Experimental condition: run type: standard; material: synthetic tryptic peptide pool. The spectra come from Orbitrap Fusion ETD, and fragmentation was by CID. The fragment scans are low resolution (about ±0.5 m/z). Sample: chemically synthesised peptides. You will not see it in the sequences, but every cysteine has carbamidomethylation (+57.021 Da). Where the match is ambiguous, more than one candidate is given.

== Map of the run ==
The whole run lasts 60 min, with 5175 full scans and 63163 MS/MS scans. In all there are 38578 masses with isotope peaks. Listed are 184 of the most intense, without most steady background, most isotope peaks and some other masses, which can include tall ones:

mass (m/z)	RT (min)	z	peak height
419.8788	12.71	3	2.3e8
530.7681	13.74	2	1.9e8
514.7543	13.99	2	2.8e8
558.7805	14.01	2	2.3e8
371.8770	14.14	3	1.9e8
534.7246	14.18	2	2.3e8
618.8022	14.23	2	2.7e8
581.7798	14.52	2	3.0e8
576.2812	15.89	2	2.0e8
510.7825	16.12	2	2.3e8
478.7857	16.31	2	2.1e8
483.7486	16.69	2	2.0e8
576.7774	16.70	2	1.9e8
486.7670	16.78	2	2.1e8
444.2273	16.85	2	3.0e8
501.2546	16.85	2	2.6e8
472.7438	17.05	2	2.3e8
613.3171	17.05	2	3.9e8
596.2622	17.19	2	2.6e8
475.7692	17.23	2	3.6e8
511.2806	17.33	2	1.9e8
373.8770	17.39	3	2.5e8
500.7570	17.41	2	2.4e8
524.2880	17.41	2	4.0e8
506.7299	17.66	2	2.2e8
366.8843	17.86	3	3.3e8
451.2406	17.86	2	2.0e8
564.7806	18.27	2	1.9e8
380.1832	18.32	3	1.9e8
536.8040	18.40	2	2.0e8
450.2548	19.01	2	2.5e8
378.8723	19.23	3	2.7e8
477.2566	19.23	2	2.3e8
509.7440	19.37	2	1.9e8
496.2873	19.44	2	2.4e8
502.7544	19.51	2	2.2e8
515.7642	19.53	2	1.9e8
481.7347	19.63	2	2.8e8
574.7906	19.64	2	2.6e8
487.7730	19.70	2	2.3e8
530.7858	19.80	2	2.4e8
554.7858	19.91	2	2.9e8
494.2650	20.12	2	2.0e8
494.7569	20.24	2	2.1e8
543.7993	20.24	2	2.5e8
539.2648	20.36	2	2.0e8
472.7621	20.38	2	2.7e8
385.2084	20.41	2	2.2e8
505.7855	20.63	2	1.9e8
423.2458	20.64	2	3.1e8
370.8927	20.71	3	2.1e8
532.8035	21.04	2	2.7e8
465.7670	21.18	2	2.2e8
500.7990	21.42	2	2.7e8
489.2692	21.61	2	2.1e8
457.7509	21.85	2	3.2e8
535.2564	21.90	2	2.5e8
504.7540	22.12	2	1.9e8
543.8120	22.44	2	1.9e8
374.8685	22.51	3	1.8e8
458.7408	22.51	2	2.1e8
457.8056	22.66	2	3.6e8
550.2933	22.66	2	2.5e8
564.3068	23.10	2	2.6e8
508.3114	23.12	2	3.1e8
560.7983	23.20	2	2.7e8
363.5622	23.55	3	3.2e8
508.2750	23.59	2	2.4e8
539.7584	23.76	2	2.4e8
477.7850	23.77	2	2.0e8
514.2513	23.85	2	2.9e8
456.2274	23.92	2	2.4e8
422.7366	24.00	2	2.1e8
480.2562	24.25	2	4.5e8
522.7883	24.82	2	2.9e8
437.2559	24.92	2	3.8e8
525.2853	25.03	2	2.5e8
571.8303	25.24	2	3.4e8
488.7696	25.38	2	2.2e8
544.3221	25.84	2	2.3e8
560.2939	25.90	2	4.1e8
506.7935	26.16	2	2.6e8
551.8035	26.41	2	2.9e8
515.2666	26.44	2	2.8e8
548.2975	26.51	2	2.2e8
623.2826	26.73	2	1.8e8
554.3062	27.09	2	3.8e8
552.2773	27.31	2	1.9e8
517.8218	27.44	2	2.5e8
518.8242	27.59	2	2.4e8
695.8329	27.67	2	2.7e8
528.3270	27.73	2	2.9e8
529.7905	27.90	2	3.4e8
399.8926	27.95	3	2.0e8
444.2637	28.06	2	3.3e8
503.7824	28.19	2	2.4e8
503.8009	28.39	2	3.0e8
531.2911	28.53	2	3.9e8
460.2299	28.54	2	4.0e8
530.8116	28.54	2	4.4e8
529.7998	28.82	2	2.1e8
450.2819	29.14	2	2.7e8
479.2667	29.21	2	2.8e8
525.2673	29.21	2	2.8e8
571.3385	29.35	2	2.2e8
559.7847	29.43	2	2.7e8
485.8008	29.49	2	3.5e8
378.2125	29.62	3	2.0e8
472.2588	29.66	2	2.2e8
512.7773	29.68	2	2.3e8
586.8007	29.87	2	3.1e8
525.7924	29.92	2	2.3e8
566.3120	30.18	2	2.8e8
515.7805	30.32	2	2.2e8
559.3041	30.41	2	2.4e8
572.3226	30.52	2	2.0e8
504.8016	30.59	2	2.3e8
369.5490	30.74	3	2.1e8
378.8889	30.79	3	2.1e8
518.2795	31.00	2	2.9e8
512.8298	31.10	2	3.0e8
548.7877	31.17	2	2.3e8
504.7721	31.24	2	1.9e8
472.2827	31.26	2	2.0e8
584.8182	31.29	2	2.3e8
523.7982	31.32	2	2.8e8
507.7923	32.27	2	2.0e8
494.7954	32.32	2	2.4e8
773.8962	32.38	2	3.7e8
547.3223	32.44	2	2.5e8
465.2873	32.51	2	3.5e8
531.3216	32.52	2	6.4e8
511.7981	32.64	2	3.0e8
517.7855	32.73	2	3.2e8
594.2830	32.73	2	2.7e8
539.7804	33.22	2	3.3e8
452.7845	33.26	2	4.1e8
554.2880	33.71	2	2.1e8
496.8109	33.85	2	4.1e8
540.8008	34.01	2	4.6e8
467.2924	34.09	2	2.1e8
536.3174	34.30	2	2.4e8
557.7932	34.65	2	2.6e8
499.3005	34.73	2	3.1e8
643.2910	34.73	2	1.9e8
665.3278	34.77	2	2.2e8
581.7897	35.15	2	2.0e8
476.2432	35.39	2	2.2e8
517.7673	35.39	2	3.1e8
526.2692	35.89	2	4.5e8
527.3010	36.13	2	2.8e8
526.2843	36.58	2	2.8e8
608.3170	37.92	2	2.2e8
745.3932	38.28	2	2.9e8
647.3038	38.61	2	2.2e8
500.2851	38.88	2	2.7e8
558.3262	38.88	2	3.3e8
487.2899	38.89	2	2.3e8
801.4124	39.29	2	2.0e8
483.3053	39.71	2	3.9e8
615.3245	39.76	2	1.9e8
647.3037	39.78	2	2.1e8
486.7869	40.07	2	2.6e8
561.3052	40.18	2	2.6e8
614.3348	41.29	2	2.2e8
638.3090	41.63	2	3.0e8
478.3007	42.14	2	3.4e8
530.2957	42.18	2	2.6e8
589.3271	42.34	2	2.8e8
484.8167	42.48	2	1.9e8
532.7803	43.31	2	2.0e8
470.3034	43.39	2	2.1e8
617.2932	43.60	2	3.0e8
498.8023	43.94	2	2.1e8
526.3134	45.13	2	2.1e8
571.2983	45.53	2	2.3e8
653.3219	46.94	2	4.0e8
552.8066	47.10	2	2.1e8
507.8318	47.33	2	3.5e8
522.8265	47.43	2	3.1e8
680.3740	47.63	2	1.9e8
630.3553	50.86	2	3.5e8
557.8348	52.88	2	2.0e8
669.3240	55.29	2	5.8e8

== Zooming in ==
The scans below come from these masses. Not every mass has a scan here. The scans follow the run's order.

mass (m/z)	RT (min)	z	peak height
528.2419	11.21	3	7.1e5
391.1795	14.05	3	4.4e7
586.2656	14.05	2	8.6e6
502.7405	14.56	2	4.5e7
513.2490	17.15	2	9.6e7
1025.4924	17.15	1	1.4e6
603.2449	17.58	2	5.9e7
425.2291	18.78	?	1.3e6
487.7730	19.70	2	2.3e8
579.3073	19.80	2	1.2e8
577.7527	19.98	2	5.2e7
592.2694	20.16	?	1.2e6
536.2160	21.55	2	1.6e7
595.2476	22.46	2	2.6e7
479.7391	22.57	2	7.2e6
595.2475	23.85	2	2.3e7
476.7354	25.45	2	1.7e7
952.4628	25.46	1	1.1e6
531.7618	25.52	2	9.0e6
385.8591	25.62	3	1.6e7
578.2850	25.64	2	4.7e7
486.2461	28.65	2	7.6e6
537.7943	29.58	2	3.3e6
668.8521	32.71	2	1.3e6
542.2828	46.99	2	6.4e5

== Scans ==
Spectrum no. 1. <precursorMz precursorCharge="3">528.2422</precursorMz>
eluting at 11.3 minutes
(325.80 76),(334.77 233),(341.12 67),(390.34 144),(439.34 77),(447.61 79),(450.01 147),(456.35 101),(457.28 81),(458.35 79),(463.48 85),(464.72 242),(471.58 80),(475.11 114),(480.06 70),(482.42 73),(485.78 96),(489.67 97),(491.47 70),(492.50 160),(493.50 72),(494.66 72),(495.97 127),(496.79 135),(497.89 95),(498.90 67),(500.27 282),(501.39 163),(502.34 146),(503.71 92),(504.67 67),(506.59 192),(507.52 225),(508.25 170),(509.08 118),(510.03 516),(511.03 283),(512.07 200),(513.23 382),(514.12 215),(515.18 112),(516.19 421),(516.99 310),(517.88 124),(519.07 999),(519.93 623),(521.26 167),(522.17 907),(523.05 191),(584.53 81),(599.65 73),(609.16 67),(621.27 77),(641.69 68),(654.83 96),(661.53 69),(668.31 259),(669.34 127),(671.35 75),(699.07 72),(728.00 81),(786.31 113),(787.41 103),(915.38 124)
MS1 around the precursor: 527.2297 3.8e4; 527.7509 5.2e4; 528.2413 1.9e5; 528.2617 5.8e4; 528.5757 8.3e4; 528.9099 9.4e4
Possible sequences:
* ARIQDSDEPDDGHK [99%]
Peak labels:
| m/z | ion |
|---|---|
| 334.77 | y6++ |
| 456.35 | y4 |
| 500.27 | y9++ |
| 522.17 | precursor-H2O+++ |
| 668.31 | y6 |
| 669.34 | y6 iso1 |
| 671.35 | b6 |
| 786.31 | b7 |
| 915.38 | b8 |

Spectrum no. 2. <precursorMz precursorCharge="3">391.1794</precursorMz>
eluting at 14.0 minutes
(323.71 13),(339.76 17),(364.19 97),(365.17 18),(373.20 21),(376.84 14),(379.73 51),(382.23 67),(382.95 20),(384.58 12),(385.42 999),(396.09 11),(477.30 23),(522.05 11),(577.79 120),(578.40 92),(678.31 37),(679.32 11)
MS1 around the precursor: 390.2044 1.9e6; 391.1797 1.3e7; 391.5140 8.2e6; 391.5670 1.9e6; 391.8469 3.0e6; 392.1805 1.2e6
Possible sequences:
* QYKCDICGK [98%]
Peak labels:
| m/z | ion |
|---|---|
| 364.19 | y3 |
| 365.17 | y3 iso1 |
| 385.42 | precursor-H2O+++ |
| 477.30 | y4 |
| 678.31 | b5-NH3 |
| 679.32 | b5-NH3 iso1 |

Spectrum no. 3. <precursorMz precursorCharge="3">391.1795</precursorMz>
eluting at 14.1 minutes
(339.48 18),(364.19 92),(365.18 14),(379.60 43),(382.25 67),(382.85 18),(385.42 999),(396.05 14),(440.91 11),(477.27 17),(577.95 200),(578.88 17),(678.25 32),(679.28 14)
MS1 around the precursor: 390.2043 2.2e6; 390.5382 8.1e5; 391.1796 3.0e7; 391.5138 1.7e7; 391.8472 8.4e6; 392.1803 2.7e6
Possible sequences:
* QYKCDICGK [90%]
Peak labels:
| m/z | ion |
|---|---|
| 364.19 | y3 |
| 365.18 | y3 iso1 |
| 385.42 | precursor-H2O+++ |
| 477.27 | y4 |
| 678.25 | b5-NH3 |
| 679.28 | b5-NH3 iso1 |

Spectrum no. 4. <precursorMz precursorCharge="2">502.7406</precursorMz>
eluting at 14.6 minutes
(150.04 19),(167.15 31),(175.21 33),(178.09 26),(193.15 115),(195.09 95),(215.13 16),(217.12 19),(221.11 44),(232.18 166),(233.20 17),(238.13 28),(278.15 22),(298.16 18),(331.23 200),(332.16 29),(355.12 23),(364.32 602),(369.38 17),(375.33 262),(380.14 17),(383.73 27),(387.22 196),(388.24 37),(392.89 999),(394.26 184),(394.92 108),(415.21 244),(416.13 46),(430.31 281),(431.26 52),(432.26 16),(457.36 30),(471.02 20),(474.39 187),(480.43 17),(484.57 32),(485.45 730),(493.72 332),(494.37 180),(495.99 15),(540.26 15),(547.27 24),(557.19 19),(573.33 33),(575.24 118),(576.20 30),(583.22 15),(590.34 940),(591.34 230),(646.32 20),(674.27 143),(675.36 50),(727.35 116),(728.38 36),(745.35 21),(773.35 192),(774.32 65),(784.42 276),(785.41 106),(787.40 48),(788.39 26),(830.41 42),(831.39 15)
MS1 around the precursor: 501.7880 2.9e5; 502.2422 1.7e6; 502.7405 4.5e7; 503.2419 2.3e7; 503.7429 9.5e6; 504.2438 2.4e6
Possible sequences:
* GYGHCVVGR [99%]
Peak labels:
| m/z | ion |
|---|---|
| 175.21 | y1 |
| 193.15 | a2 |
| 221.11 | b2 |
| 232.18 | y2 |
| 278.15 | b3 |
| 331.23 | y3 |
| 364.32 | y6++ |
| 387.22 | a4 or b7++ |
| 392.89 | y7++ |
| 415.21 | b4 |
| 416.13 | b4 iso1 |
| 430.31 | y4 |
| 431.26 | y4 iso1 |
| 474.39 | y8++ |
| 493.72 | precursor-H2O++ |
| 547.27 | a5 |
| 573.33 | y5-NH3 |
| 575.24 | b5 |
| 576.20 | b5 iso1 |
| 590.34 | y5 |
| 591.34 | y5 iso1 |
| 674.27 | b6 |
| 675.36 | b6 iso1 |
| 727.35 | y6 |
| 728.38 | y6 iso1 |
| 745.35 | a7 |
| 773.35 | b7 |
| 774.32 | b7 iso1 |
| 784.42 | y7 |
| 785.41 | y7 iso1 |
| 830.41 | b8 |
| 831.39 | b8 iso1 |

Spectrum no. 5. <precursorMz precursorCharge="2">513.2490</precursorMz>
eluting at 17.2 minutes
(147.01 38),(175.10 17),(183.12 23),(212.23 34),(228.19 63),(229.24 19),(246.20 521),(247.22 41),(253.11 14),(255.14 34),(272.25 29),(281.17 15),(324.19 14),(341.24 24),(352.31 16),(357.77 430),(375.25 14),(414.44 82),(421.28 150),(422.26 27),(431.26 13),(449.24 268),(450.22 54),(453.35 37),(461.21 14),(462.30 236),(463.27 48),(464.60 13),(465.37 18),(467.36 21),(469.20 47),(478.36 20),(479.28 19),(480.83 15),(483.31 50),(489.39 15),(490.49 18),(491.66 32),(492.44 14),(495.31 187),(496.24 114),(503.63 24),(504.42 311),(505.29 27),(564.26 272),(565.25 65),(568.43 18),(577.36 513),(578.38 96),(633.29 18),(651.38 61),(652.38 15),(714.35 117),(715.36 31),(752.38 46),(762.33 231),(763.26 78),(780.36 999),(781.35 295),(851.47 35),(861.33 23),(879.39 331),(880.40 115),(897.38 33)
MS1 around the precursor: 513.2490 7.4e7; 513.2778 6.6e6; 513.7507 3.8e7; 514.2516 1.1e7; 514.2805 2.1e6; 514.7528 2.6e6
Possible sequences:
* (pyro)-QSIHDSEVK [99%]
Peak labels:
| m/z | ion |
|---|---|
| 147.01 | y1 |
| 228.19 | y2-H2O |
| 246.20 | y2 |
| 357.77 | y6++ |
| 375.25 | y3 |
| 414.44 | y7++ |
| 421.28 | a4 |
| 449.24 | b4 |
| 450.22 | b4 iso1 |
| 462.30 | y4 |
| 463.27 | y4 iso1 |
| 504.42 | precursor-H2O++ |
| 564.26 | b5 |
| 565.25 | b5 iso1 |
| 577.36 | y5 |
| 578.38 | y5 iso1 |
| 651.38 | b6 |
| 652.38 | b6 iso1 |
| 714.35 | y6 |
| 715.36 | y6 iso1 |
| 752.38 | a7 |
| 762.33 | b7-H2O |
| 780.36 | b7 |
| 781.35 | b7 iso1 |
| 851.47 | a8 |
| 861.33 | b8-H2O |
| 879.39 | b8 |
| 880.40 | b8 iso1 |
| 897.38 | y8-NH3 |

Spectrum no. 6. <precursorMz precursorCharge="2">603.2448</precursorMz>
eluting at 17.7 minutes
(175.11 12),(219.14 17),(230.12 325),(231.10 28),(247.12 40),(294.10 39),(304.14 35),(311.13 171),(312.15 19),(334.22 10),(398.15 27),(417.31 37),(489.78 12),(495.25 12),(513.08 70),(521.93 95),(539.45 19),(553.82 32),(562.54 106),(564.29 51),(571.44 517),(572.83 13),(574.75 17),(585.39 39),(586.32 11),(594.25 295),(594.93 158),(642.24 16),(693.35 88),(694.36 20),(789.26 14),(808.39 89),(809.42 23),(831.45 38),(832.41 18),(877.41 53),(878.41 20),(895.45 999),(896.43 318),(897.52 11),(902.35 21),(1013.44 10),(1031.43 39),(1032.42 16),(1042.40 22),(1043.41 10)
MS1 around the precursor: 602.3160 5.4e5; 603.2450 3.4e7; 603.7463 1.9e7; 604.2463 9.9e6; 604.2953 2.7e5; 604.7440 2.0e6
Possible sequences:
* YM(ox)SDEM(ox)LER [99%]
Peak labels:
| m/z | ion |
|---|---|
| 175.11 | y1 |
| 294.10 | b2-NH3 |
| 304.14 | y2 |
| 311.13 | b2 |
| 398.15 | b3 |
| 417.31 | y3 |
| 521.93 | y8++ |
| 564.29 | y4 |
| 594.25 | precursor-H2O++ |
| 642.24 | b5 |
| 693.35 | y5 |
| 694.36 | y5 iso1 |
| 789.26 | b6 |
| 808.39 | y6 |
| 809.42 | y6 iso1 |
| 877.41 | y7-H2O |
| 895.45 | y7 |
| 896.43 | y7 iso1 |
| 902.35 | b7 |
| 1031.43 | b8 |
| 1032.42 | b8 iso1 |
| 1042.40 | y8 |
| 1043.41 | y8 iso1 |

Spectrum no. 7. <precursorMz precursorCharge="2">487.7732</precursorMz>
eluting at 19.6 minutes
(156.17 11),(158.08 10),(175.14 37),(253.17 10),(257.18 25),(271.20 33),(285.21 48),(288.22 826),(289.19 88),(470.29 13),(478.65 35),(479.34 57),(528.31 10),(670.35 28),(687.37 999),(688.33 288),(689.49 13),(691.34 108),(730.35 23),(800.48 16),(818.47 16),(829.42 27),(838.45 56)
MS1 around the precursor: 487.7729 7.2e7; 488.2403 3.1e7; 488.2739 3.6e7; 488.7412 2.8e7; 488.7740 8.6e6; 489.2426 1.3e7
Possible sequences:
* RSSALGDLR [90%]
Peak labels:
| m/z | ion |
|---|---|
| 158.08 | y1-NH3 |
| 175.14 | y1 |
| 271.20 | y2-NH3 |
| 288.22 | y2 |
| 478.65 | precursor-H2O++ |
| 670.35 | b7-NH3 |
| 687.37 | b7 |
| 688.33 | b7 iso1 |

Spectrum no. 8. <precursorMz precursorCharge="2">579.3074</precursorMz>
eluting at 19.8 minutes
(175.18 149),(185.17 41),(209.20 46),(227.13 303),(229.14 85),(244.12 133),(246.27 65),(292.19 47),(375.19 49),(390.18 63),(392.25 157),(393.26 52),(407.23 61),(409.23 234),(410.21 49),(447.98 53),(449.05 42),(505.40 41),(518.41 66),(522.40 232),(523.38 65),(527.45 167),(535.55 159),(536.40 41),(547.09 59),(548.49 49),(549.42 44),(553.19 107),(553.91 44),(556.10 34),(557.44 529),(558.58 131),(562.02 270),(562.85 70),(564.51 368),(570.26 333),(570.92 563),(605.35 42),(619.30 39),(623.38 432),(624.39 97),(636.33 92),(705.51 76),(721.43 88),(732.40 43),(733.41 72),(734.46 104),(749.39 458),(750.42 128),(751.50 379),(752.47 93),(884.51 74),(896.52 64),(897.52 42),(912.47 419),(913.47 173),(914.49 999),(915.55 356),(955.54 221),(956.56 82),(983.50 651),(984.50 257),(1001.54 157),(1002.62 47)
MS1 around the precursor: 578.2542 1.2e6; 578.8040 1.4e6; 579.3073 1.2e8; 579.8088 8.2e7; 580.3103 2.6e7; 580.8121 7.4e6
Possible sequences:
* SRYQTLYAR [99%]
Peak labels:
| m/z | ion |
|---|---|
| 175.18 | y1 |
| 227.13 | b2-NH3 |
| 229.14 | y2-NH3 |
| 244.12 | b2 |
| 246.27 | y2 |
| 390.18 | b3-NH3 |
| 392.25 | y3-NH3 |
| 393.26 | y3-NH3 iso1 |
| 407.23 | b3 |
| 409.23 | y3 |
| 410.21 | y3 iso1 |
| 522.40 | y4 |
| 523.38 | y4 iso1 |
| 570.26 | precursor-H2O++ |
| 605.35 | y5-H2O |
| 619.30 | b5-NH3 |
| 623.38 | y5 |
| 624.39 | y5 iso1 |
| 636.33 | b5 |
| 721.43 | a6 |
| 732.40 | b6-NH3 |
| 733.41 | y6-H2O |
| 734.46 | y6-NH3 |
| 749.39 | b6 |
| 750.42 | b6 iso1 |
| 751.50 | y6 |
| 752.47 | y6 iso1 |
| 884.51 | a7 |
| 896.52 | y7-H2O |
| 912.47 | b7 |
| 913.47 | b7 iso1 |
| 914.49 | y7 |
| 915.55 | y7 iso1 |
| 955.54 | a8 |
| 983.50 | b8 |
| 984.50 | b8 iso1 |

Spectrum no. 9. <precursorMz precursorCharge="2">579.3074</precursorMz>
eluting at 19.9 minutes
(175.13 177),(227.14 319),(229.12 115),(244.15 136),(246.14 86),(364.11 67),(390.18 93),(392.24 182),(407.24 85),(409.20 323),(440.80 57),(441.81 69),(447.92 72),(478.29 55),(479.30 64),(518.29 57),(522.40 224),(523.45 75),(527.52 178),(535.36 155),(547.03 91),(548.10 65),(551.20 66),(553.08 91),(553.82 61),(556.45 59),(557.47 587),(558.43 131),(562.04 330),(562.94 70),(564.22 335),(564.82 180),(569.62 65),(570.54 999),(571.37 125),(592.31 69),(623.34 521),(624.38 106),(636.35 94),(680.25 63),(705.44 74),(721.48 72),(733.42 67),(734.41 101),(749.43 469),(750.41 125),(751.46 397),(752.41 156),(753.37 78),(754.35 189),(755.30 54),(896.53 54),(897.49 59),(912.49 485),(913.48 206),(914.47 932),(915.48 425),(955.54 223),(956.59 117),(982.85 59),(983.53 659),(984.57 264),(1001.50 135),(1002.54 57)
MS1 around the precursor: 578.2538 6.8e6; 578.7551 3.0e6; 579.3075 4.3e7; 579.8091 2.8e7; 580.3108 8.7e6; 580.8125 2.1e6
The same precursor as scan 8 and at about the same time. The peaks in common include that scan's b8, y1, y2, y3, y4, y5, y6 and y7.
Possible sequences:
* SRYQTLYAR [99%]
Peak labels:
| m/z | ion |
|---|---|
| 175.13 | y1 |
| 227.14 | b2-NH3 |
| 229.12 | y2-NH3 |
| 244.15 | b2 |
| 246.14 | y2 |
| 390.18 | b3-NH3 |
| 392.24 | y3-NH3 |
| 407.24 | b3 |
| 409.20 | y3 |
| 518.29 | b4-NH3 |
| 522.40 | y4 |
| 523.45 | y4 iso1 |
| 535.36 | b4 |
| 570.54 | precursor-H2O++ |
| 623.34 | y5 |
| 624.38 | y5 iso1 |
| 636.35 | b5 |
| 721.48 | a6 |
| 733.42 | y6-H2O |
| 734.41 | y6-NH3 |
| 749.43 | b6 |
| 750.41 | b6 iso1 |
| 751.46 | y6 |
| 752.41 | y6 iso1 |
| 896.53 | y7-H2O |
| 897.49 | y7-NH3 |
| 912.49 | b7 |
| 913.48 | b7 iso1 |
| 914.47 | y7 |
| 915.48 | y7 iso1 |
| 955.54 | a8 |
| 983.53 | b8 |
| 984.57 | b8 iso1 |

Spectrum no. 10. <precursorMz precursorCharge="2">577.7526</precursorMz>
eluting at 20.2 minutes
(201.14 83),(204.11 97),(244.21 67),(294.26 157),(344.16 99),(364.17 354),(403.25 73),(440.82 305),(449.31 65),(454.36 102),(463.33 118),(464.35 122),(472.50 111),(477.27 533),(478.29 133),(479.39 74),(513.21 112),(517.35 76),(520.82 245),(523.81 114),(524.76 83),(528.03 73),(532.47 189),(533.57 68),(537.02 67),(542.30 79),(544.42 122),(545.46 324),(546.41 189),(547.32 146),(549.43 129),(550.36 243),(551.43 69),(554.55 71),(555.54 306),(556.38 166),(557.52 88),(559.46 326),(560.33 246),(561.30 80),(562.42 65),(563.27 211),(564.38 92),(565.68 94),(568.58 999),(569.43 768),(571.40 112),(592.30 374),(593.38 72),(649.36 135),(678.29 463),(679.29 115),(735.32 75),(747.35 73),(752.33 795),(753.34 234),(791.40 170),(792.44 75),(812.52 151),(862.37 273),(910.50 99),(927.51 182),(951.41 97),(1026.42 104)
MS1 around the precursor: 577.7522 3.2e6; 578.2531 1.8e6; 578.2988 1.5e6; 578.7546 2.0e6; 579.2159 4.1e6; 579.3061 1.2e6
Possible sequences:
* (pyro)-QYKCDICGK [99%]
Peak labels:
| m/z | ion |
|---|---|
| 204.11 | y2 |
| 364.17 | y3 |
| 403.25 | b3 |
| 440.82 | y7++ |
| 477.27 | y4 |
| 478.29 | y4 iso1 |
| 563.27 | b4 |
| 564.38 | b4 iso1 |
| 568.58 | precursor-H2O++ |
| 592.30 | y5 |
| 593.38 | y5 iso1 |
| 678.29 | b5 |
| 679.29 | b5 iso1 |
| 735.32 | y6-NH3 |
| 752.33 | y6 |
| 753.34 | y6 iso1 |
| 791.40 | b6 |
| 792.44 | b6 iso1 |
| 862.37 | y7-H2O |
| 951.41 | b7 |
| 1026.42 | y8-NH3 |

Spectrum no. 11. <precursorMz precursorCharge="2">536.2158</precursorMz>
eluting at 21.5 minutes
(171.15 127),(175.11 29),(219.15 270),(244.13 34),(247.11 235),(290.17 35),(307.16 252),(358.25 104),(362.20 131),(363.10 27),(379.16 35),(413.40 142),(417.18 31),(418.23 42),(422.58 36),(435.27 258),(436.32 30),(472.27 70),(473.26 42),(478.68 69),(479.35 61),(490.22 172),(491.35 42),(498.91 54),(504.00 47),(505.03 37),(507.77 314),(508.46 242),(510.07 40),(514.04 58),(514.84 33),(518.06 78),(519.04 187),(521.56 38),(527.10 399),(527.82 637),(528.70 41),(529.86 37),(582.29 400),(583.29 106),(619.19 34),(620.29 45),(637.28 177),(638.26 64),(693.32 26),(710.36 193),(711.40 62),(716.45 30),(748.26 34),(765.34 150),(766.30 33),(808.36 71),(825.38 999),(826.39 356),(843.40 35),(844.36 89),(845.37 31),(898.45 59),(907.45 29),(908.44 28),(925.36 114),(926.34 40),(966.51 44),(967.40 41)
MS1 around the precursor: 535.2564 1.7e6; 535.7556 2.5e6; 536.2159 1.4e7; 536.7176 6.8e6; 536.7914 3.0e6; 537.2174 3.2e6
Possible sequences:
* DMDQFQCK [99%]
Peak labels:
| m/z | ion |
|---|---|
| 219.15 | a2 |
| 247.11 | b2 |
| 290.17 | y2-NH3 |
| 307.16 | y2 |
| 362.20 | b3 |
| 363.10 | b3 iso1 |
| 413.40 | y6++ |
| 417.18 | y3-H2O |
| 418.23 | y3-NH3 |
| 435.27 | y3 |
| 436.32 | y3 iso1 |
| 472.27 | b4-H2O |
| 490.22 | b4 |
| 491.35 | b4 iso1 |
| 527.10 | precursor-H2O++ |
| 582.29 | y4 |
| 583.29 | y4 iso1 |
| 619.19 | b5-H2O |
| 620.29 | b5-NH3 |
| 637.28 | b5 |
| 638.26 | b5 iso1 |
| 693.32 | y5-NH3 |
| 710.36 | y5 |
| 711.40 | y5 iso1 |
| 748.26 | b6-NH3 |
| 765.34 | b6 |
| 766.30 | b6 iso1 |
| 808.36 | y6-NH3 |
| 825.38 | y6 |
| 826.39 | y6 iso1 |
| 907.45 | b7-H2O |
| 925.36 | b7 |
| 926.34 | b7 iso1 |

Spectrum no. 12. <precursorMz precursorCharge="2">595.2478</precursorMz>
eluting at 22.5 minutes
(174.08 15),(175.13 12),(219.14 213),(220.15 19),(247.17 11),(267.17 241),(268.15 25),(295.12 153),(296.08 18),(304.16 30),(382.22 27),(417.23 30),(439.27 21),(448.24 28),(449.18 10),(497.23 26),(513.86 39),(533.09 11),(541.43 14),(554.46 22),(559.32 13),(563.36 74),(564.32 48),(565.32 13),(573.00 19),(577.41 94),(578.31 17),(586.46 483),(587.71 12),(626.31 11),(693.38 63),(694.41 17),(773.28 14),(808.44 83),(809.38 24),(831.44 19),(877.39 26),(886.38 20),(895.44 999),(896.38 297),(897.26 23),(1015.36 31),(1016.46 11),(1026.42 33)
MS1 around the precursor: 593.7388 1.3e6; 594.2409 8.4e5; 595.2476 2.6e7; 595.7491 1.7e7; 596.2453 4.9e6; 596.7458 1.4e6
Compared with scan 6, this peptide measures about 15.99 Da lighter. The peaks in common include that scan's y2, y3, y5, y6 and y7. Moved by the same mass: scan 6's b2 to 295.12, b3 to 382.22, b6 to 773.28, b7 to 886.38, b8 to 1015.36.
Possible sequences:
* YMSDEM(ox)LER [99%]
Peak labels:
| m/z | ion |
|---|---|
| 267.17 | a2 |
| 295.12 | b2 |
| 304.16 | y2 |
| 382.22 | b3 |
| 417.23 | y3 |
| 439.27 | y7-H2O++ |
| 448.24 | y7++ |
| 497.23 | b4 |
| 513.86 | y8++ |
| 586.46 | precursor-H2O++ |
| 693.38 | y5 |
| 694.41 | y5 iso1 |
| 773.28 | b6 |
| 808.44 | y6 |
| 809.38 | y6 iso1 |
| 877.39 | y7-H2O |
| 886.38 | b7 |
| 895.44 | y7 |
| 896.38 | y7 iso1 |
| 1015.36 | b8 |
| 1016.46 | b8 iso1 |
| 1026.42 | y8 |

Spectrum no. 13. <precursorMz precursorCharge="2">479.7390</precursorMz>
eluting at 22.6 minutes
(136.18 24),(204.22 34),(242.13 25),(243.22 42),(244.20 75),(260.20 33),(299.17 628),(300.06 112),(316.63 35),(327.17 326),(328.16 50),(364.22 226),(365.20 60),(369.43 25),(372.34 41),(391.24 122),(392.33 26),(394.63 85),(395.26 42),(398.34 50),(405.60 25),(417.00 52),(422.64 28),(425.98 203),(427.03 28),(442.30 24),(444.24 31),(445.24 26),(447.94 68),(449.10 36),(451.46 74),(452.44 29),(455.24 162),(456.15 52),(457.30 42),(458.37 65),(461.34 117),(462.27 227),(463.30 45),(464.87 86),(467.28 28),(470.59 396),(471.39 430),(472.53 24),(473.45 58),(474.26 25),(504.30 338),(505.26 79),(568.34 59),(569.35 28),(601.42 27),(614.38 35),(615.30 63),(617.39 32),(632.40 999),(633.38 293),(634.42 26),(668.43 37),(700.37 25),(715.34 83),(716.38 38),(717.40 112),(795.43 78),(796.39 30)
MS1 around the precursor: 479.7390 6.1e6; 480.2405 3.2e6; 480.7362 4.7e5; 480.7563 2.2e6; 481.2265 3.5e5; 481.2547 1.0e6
Possible sequences:
* YYQIM(ox)PK [99%]
Peak labels:
| m/z | ion |
|---|---|
| 244.20 | y2 |
| 299.17 | a2 |
| 327.17 | b2 |
| 391.24 | y3 |
| 392.33 | y3 iso1 |
| 455.24 | b3 |
| 456.15 | b3 iso1 |
| 470.59 | precursor-H2O++ |
| 504.30 | y4 |
| 505.26 | y4 iso1 |
| 568.34 | b4 |
| 569.35 | b4 iso1 |
| 614.38 | y5-H2O |
| 615.30 | y5-NH3 |
| 632.40 | y5 |
| 633.38 | y5 iso1 |
| 715.34 | b5 |
| 716.38 | b5 iso1 |

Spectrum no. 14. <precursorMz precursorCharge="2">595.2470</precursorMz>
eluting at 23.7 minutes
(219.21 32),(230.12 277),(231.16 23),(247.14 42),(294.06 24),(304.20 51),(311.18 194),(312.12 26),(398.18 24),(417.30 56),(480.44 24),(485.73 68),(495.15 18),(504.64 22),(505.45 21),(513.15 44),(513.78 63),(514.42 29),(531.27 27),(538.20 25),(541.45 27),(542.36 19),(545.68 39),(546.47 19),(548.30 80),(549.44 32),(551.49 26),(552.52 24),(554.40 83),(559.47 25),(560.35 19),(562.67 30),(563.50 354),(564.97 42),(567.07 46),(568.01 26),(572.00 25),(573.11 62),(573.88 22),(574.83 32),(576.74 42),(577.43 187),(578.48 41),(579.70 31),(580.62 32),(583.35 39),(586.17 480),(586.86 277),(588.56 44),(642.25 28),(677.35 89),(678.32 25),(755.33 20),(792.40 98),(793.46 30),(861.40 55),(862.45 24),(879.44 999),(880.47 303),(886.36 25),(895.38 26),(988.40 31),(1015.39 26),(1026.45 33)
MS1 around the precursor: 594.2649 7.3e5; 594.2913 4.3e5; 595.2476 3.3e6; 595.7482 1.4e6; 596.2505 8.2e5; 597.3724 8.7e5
Same precursor as scan 12. A modification may sit on another residue here, which would move the fragments between the two sites. The peaks in common include scan 12's b7, b8, y2, y3, y8 and y8++.
Possible sequences:
* YM(ox)SDEMLER [99%]
Peak labels:
| m/z | ion |
|---|---|
| 304.20 | y2 |
| 311.18 | b2 |
| 398.18 | b3 |
| 417.30 | y3 |
| 495.15 | b4-H2O |
| 513.15 | b4 |
| 513.78 | y8++ |
| 531.27 | y4-NH3 |
| 548.30 | y4 |
| 549.44 | y4 iso1 |
| 586.17 | precursor-H2O++ |
| 642.25 | b5 |
| 677.35 | y5 |
| 678.32 | y5 iso1 |
| 755.33 | b6-H2O |
| 792.40 | y6 |
| 793.46 | y6 iso1 |
| 861.40 | y7-H2O |
| 879.44 | y7 |
| 880.47 | y7 iso1 |
| 886.36 | b7 |
| 1015.39 | b8 |
| 1026.45 | y8 |

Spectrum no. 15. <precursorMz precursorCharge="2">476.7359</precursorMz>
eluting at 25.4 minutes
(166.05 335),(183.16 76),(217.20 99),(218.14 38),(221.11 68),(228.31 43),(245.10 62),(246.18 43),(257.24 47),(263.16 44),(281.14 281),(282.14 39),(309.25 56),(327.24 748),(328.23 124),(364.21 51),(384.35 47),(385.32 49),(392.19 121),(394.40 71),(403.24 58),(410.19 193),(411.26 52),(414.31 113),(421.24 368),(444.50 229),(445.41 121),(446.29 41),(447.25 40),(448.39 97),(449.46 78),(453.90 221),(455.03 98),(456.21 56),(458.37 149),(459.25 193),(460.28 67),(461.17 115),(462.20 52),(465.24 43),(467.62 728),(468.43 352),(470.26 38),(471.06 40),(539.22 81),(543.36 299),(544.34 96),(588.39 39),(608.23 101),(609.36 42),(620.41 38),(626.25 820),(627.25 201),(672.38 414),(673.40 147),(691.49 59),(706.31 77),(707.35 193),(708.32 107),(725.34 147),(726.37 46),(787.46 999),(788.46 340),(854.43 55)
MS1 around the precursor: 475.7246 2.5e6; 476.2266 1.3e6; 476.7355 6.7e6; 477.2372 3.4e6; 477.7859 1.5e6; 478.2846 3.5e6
Possible sequences:
* KVVSEEDF [99%]
Peak labels:
| m/z | ion |
|---|---|
| 166.05 | y1 |
| 228.31 | b2 |
| 263.16 | y2-H2O |
| 281.14 | y2 |
| 309.25 | b3-H2O |
| 327.24 | b3 |
| 392.19 | y3-H2O |
| 410.19 | y3 |
| 411.26 | y3 iso1 |
| 414.31 | b4 |
| 467.62 | precursor-H2O++ |
| 539.22 | y4 |
| 543.36 | b5 |
| 544.34 | b5 iso1 |
| 608.23 | y5-H2O |
| 609.36 | y5-H2O iso1 |
| 626.25 | y5 |
| 627.25 | y5 iso1 |
| 672.38 | b6 |
| 673.40 | b6 iso1 |
| 707.35 | y6-H2O |
| 708.32 | y6-H2O iso1 |
| 725.34 | y6 |
| 726.37 | y6 iso1 |
| 787.46 | b7 |
| 788.46 | b7 iso1 |

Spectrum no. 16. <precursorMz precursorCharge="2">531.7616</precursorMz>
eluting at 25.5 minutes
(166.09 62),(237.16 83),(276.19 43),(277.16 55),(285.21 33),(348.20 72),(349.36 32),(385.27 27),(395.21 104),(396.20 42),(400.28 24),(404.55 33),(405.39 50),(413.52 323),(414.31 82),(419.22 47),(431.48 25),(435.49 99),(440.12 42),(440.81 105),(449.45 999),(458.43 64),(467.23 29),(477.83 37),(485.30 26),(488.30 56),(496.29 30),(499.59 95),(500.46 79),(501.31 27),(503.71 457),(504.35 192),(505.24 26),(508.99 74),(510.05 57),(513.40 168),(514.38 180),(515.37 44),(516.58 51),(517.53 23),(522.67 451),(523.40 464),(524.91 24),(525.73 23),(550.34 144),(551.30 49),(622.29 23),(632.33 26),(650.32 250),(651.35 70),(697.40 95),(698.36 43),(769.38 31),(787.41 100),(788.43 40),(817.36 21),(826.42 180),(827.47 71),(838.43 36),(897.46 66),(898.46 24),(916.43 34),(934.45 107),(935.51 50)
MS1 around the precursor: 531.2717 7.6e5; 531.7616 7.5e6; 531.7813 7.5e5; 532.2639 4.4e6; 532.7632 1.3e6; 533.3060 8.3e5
Possible sequences:
* KFHHFEAF [99%]
Peak labels:
| m/z | ion |
|---|---|
| 166.09 | y1 |
| 237.16 | y2 |
| 276.19 | b2 |
| 348.20 | y3-H2O |
| 385.27 | a3 |
| 395.21 | b3-H2O |
| 449.45 | b7++ |
| 513.40 | y4 |
| 522.67 | precursor-H2O++ |
| 550.34 | b4 |
| 551.30 | b4 iso1 |
| 632.33 | y5-H2O |
| 650.32 | y5 |
| 651.35 | y5 iso1 |
| 697.40 | b5 |
| 698.36 | b5 iso1 |
| 769.38 | y6-H2O |
| 787.41 | y6 |
| 788.43 | y6 iso1 |
| 826.42 | b6 |
| 827.47 | b6 iso1 |
| 897.46 | b7 |
| 898.46 | b7 iso1 |
| 916.43 | y7-H2O |
| 934.45 | y7 |
| 935.51 | y7 iso1 |

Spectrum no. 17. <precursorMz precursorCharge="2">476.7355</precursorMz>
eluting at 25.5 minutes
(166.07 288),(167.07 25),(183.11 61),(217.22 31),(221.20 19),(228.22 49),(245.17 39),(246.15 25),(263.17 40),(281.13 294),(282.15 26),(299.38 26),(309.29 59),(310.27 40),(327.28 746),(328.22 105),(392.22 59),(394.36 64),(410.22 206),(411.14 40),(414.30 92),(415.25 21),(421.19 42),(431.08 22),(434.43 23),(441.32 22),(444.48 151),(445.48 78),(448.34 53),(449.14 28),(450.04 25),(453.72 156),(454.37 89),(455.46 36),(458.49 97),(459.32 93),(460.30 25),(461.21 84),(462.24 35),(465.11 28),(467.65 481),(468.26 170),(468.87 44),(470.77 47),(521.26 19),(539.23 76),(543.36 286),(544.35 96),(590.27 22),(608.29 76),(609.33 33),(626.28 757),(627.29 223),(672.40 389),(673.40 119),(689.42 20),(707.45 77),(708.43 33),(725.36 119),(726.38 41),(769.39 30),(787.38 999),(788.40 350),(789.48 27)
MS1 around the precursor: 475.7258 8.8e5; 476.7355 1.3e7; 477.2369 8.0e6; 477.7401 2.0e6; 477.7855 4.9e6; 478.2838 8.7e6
Same precursor as scan 15 and at about the same time. Shared peaks include scan 15's b6, b7, y1, y2, y3, y4, y5 and y6.
Possible sequences:
* KVVSEEDF [99%]
Peak labels:
| m/z | ion |
|---|---|
| 166.07 | y1 |
| 228.22 | b2 |
| 263.17 | y2-H2O |
| 281.13 | y2 |
| 299.38 | a3 |
| 309.29 | b3-H2O |
| 327.28 | b3 |
| 392.22 | y3-H2O |
| 410.22 | y3 |
| 411.14 | y3 iso1 |
| 414.30 | b4 |
| 415.25 | b4 iso1 |
| 467.65 | precursor-H2O++ |
| 521.26 | y4-H2O |
| 539.23 | y4 |
| 543.36 | b5 |
| 544.35 | b5 iso1 |
| 608.29 | y5-H2O |
| 609.33 | y5-H2O iso1 |
| 626.28 | y5 |
| 627.29 | y5 iso1 |
| 672.40 | b6 |
| 673.40 | b6 iso1 |
| 725.36 | y6 |
| 726.38 | y6 iso1 |
| 769.39 | b7-H2O |
| 787.38 | b7 |
| 788.40 | b7 iso1 |

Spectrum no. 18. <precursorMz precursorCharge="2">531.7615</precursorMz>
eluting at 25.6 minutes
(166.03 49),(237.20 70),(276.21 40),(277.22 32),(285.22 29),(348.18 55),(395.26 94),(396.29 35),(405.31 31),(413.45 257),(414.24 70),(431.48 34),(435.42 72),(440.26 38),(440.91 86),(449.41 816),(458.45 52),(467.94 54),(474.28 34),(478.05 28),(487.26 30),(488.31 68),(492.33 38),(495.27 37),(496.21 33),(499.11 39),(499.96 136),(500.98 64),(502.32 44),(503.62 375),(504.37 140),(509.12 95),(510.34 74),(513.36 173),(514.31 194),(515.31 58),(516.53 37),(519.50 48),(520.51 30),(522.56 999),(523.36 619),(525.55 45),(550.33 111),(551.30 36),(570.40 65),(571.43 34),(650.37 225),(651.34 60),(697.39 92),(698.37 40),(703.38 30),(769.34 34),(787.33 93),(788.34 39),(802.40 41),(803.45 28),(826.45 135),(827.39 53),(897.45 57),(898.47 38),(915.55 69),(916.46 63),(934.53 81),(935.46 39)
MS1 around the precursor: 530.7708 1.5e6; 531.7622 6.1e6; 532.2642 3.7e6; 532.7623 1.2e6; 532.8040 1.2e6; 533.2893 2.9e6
The same precursor as scan 16 and at about the same time. Shared peaks include scan 16's b6, b7, b7++, y2, y4, y5, y6 and y7.
Possible sequences:
* KFHHFEAF [99%]
Peak labels:
| m/z | ion |
|---|---|
| 237.20 | y2 |
| 276.21 | b2 |
| 348.18 | y3-H2O |
| 395.26 | b3-H2O |
| 413.45 | b3 |
| 449.41 | b7++ |
| 495.27 | y4-H2O |
| 513.36 | y4 |
| 522.56 | precursor-H2O++ |
| 550.33 | b4 |
| 551.30 | b4 iso1 |
| 650.37 | y5 |
| 651.34 | y5 iso1 |
| 697.39 | b5 |
| 698.37 | b5 iso1 |
| 769.34 | y6-H2O |
| 787.33 | y6 |
| 788.34 | y6 iso1 |
| 826.45 | b6 |
| 827.39 | b6 iso1 |
| 897.45 | b7 |
| 898.47 | b7 iso1 |
| 934.53 | y7 |
| 935.46 | y7 iso1 |

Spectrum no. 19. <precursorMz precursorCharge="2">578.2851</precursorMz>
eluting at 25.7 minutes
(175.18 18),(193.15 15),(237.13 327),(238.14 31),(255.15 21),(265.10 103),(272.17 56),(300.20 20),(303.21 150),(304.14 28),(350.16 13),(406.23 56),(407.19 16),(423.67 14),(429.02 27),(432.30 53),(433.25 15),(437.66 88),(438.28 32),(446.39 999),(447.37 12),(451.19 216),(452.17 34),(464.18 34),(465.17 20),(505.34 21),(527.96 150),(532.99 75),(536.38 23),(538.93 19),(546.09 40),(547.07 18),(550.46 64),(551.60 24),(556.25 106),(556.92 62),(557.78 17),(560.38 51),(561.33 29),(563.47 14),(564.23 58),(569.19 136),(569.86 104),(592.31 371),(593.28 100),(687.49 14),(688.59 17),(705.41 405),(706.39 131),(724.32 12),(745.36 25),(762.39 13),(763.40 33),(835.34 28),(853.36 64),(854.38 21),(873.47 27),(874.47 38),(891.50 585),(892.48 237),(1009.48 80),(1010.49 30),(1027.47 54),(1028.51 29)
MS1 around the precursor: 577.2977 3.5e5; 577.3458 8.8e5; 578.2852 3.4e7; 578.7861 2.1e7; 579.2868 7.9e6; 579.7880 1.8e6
Possible sequences:
* TYWICERK [99%]
Peak labels:
| m/z | ion |
|---|---|
| 237.13 | a2 |
| 265.10 | b2 |
| 303.21 | y2 |
| 432.30 | y3 |
| 446.39 | y6++ |
| 451.19 | b3 |
| 452.17 | b3 iso1 |
| 527.96 | y7++ |
| 536.38 | a4 |
| 564.23 | b4 |
| 569.19 | precursor-H2O++ |
| 592.31 | y4 |
| 593.28 | y4 iso1 |
| 705.41 | y5 |
| 706.39 | y5 iso1 |
| 724.32 | b5 |
| 835.34 | b6-H2O |
| 853.36 | b6 |
| 854.38 | b6 iso1 |
| 873.47 | y6-H2O |
| 874.47 | y6-NH3 |
| 891.50 | y6 |
| 892.48 | y6 iso1 |
| 1009.48 | b7 |
| 1010.49 | b7 iso1 |

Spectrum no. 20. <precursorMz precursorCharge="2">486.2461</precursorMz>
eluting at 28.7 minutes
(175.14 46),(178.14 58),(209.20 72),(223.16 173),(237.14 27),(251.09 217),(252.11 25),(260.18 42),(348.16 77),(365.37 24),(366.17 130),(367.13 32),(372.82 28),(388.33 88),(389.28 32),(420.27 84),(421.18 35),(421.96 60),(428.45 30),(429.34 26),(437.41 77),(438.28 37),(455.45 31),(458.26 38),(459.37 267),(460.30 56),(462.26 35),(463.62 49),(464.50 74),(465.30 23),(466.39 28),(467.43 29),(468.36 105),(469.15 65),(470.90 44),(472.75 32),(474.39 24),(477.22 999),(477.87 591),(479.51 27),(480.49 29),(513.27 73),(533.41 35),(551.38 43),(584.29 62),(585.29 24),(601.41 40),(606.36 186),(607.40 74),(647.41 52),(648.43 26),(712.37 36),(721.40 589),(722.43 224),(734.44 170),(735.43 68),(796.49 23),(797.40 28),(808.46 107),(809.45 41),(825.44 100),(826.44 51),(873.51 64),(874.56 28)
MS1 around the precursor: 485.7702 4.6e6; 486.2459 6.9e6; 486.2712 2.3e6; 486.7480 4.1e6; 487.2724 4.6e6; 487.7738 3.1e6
Possible sequences:
* YSDFAKLQ [99%]
Peak labels:
| m/z | ion |
|---|---|
| 223.16 | a2 |
| 251.09 | b2 |
| 260.18 | y2 |
| 348.16 | b3-H2O |
| 366.17 | b3 |
| 367.13 | b3 iso1 |
| 388.33 | y3 |
| 389.28 | y3 iso1 |
| 459.37 | y4 |
| 460.30 | y4 iso1 |
| 477.22 | precursor-H2O++ |
| 513.27 | b4 |
| 584.29 | b5 |
| 585.29 | b5 iso1 |
| 606.36 | y5 |
| 607.40 | y5 iso1 |
| 712.37 | b6 |
| 721.40 | y6 |
| 722.43 | y6 iso1 |
| 808.46 | y7 |
| 809.45 | y7 iso1 |
| 825.44 | b7 |
| 826.44 | b7 iso1 |

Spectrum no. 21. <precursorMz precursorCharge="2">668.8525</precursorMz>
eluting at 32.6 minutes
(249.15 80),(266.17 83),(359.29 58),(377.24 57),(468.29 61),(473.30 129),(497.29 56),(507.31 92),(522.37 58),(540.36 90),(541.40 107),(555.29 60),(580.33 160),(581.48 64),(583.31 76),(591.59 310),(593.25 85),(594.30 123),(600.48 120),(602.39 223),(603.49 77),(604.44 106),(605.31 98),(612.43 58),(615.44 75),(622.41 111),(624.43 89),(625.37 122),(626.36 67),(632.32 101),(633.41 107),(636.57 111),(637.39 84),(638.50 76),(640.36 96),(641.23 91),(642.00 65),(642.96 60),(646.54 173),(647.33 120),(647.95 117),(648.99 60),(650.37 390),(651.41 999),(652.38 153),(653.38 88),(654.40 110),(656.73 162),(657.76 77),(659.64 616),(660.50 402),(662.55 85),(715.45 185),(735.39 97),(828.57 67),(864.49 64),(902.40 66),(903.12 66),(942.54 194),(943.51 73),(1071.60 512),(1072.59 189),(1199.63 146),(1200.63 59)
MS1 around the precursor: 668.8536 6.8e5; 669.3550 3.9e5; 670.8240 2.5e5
Possible sequences:
* HQENLIENLAR [99%]
Peak labels:
| m/z | ion |
|---|---|
| 249.15 | b2-NH3 |
| 266.17 | b2 |
| 359.29 | y3 |
| 377.24 | b3-H2O |
| 473.30 | y4 |
| 591.59 | y10-H2O++ |
| 594.30 | a5 |
| 600.48 | y10++ |
| 602.39 | y5 |
| 603.49 | y5 iso1 |
| 622.41 | b5 |
| 659.64 | precursor-H2O++ |
| 715.45 | y6 |
| 735.39 | b6 |
| 828.57 | y7 |
| 864.49 | b7 |
| 942.54 | y8 |
| 943.51 | y8 iso1 |
| 1071.60 | y9 |
| 1072.59 | y9 iso1 |
| 1199.63 | y10 |
| 1200.63 | y10 iso1 |

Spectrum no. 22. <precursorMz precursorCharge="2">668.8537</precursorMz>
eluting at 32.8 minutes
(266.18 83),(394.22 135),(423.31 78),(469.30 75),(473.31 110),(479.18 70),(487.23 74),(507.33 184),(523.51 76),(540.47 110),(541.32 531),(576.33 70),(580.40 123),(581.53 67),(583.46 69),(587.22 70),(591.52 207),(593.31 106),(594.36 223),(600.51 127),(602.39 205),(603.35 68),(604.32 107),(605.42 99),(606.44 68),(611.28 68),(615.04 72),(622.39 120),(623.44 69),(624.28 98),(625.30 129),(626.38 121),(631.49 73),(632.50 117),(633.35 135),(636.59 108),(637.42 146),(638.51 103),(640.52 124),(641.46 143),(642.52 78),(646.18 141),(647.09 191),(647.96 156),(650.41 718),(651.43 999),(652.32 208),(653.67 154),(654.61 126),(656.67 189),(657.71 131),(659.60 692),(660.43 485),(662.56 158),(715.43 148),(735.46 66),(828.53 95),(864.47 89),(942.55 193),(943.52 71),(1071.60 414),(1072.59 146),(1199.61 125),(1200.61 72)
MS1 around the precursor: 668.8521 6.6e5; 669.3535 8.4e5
The same precursor as scan 21 and at about the same time. The peaks in common include that scan's y4, y5, y6, y7, y8, y9, y10 and y10++.
Possible sequences:
* HQENLIENLAR [99%]
Peak labels:
| m/z | ion |
|---|---|
| 266.18 | b2 |
| 473.31 | y4 |
| 600.51 | y10++ |
| 602.39 | y5 |
| 603.35 | y5 iso1 |
| 604.32 | b5-H2O |
| 622.39 | b5 |
| 659.60 | precursor-H2O++ |
| 715.43 | y6 |
| 735.46 | b6 |
| 828.53 | y7 |
| 864.47 | b7 |
| 942.55 | y8 |
| 943.52 | y8 iso1 |
| 1071.60 | y9 |
| 1072.59 | y9 iso1 |
| 1199.61 | y10 |
| 1200.61 | y10 iso1 |

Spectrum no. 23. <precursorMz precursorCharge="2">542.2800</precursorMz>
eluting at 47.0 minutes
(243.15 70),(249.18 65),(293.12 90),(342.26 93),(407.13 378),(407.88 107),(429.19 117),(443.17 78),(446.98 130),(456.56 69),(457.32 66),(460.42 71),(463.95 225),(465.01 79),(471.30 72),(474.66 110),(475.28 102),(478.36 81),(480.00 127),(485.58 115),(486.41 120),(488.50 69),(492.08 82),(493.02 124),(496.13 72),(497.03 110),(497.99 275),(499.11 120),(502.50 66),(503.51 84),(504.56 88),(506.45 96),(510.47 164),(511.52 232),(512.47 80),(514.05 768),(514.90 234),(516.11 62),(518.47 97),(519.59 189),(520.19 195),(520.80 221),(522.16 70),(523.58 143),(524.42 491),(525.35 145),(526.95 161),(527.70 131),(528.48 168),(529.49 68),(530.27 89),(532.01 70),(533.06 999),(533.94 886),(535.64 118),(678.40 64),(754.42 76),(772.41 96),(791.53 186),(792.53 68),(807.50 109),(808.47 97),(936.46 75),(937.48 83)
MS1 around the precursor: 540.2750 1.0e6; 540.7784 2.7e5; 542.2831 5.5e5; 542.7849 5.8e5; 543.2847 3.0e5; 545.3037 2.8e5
Possible sequences: no peptide assigned

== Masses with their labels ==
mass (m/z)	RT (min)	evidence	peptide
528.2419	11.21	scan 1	ARIQDSDEPDDGHK
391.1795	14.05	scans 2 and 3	QYKCDICGK
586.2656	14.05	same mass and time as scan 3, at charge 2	QYKCDICGK
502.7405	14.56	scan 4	GYGHCVVGR
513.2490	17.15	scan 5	(pyro)-QSIHDSEVK
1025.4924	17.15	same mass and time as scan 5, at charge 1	(pyro)-QSIHDSEVK
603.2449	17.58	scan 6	YM(ox)SDEM(ox)LER
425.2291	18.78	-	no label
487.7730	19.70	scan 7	RSSALGDLR
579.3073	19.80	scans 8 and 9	SRYQTLYAR
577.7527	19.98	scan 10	(pyro)-QYKCDICGK
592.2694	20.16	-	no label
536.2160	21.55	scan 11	DMDQFQCK
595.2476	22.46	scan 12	YMSDEM(ox)LER
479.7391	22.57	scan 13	YYQIM(ox)PK
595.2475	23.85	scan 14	YM(ox)SDEMLER
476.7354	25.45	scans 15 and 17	KVVSEEDF
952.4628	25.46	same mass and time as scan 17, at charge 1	KVVSEEDF
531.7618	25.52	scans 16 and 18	KFHHFEAF
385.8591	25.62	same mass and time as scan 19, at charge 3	TYWICERK
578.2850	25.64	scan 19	TYWICERK
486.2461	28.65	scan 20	YSDFAKLQ
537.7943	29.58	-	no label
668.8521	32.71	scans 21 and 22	HQENLIENLAR
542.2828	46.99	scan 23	no label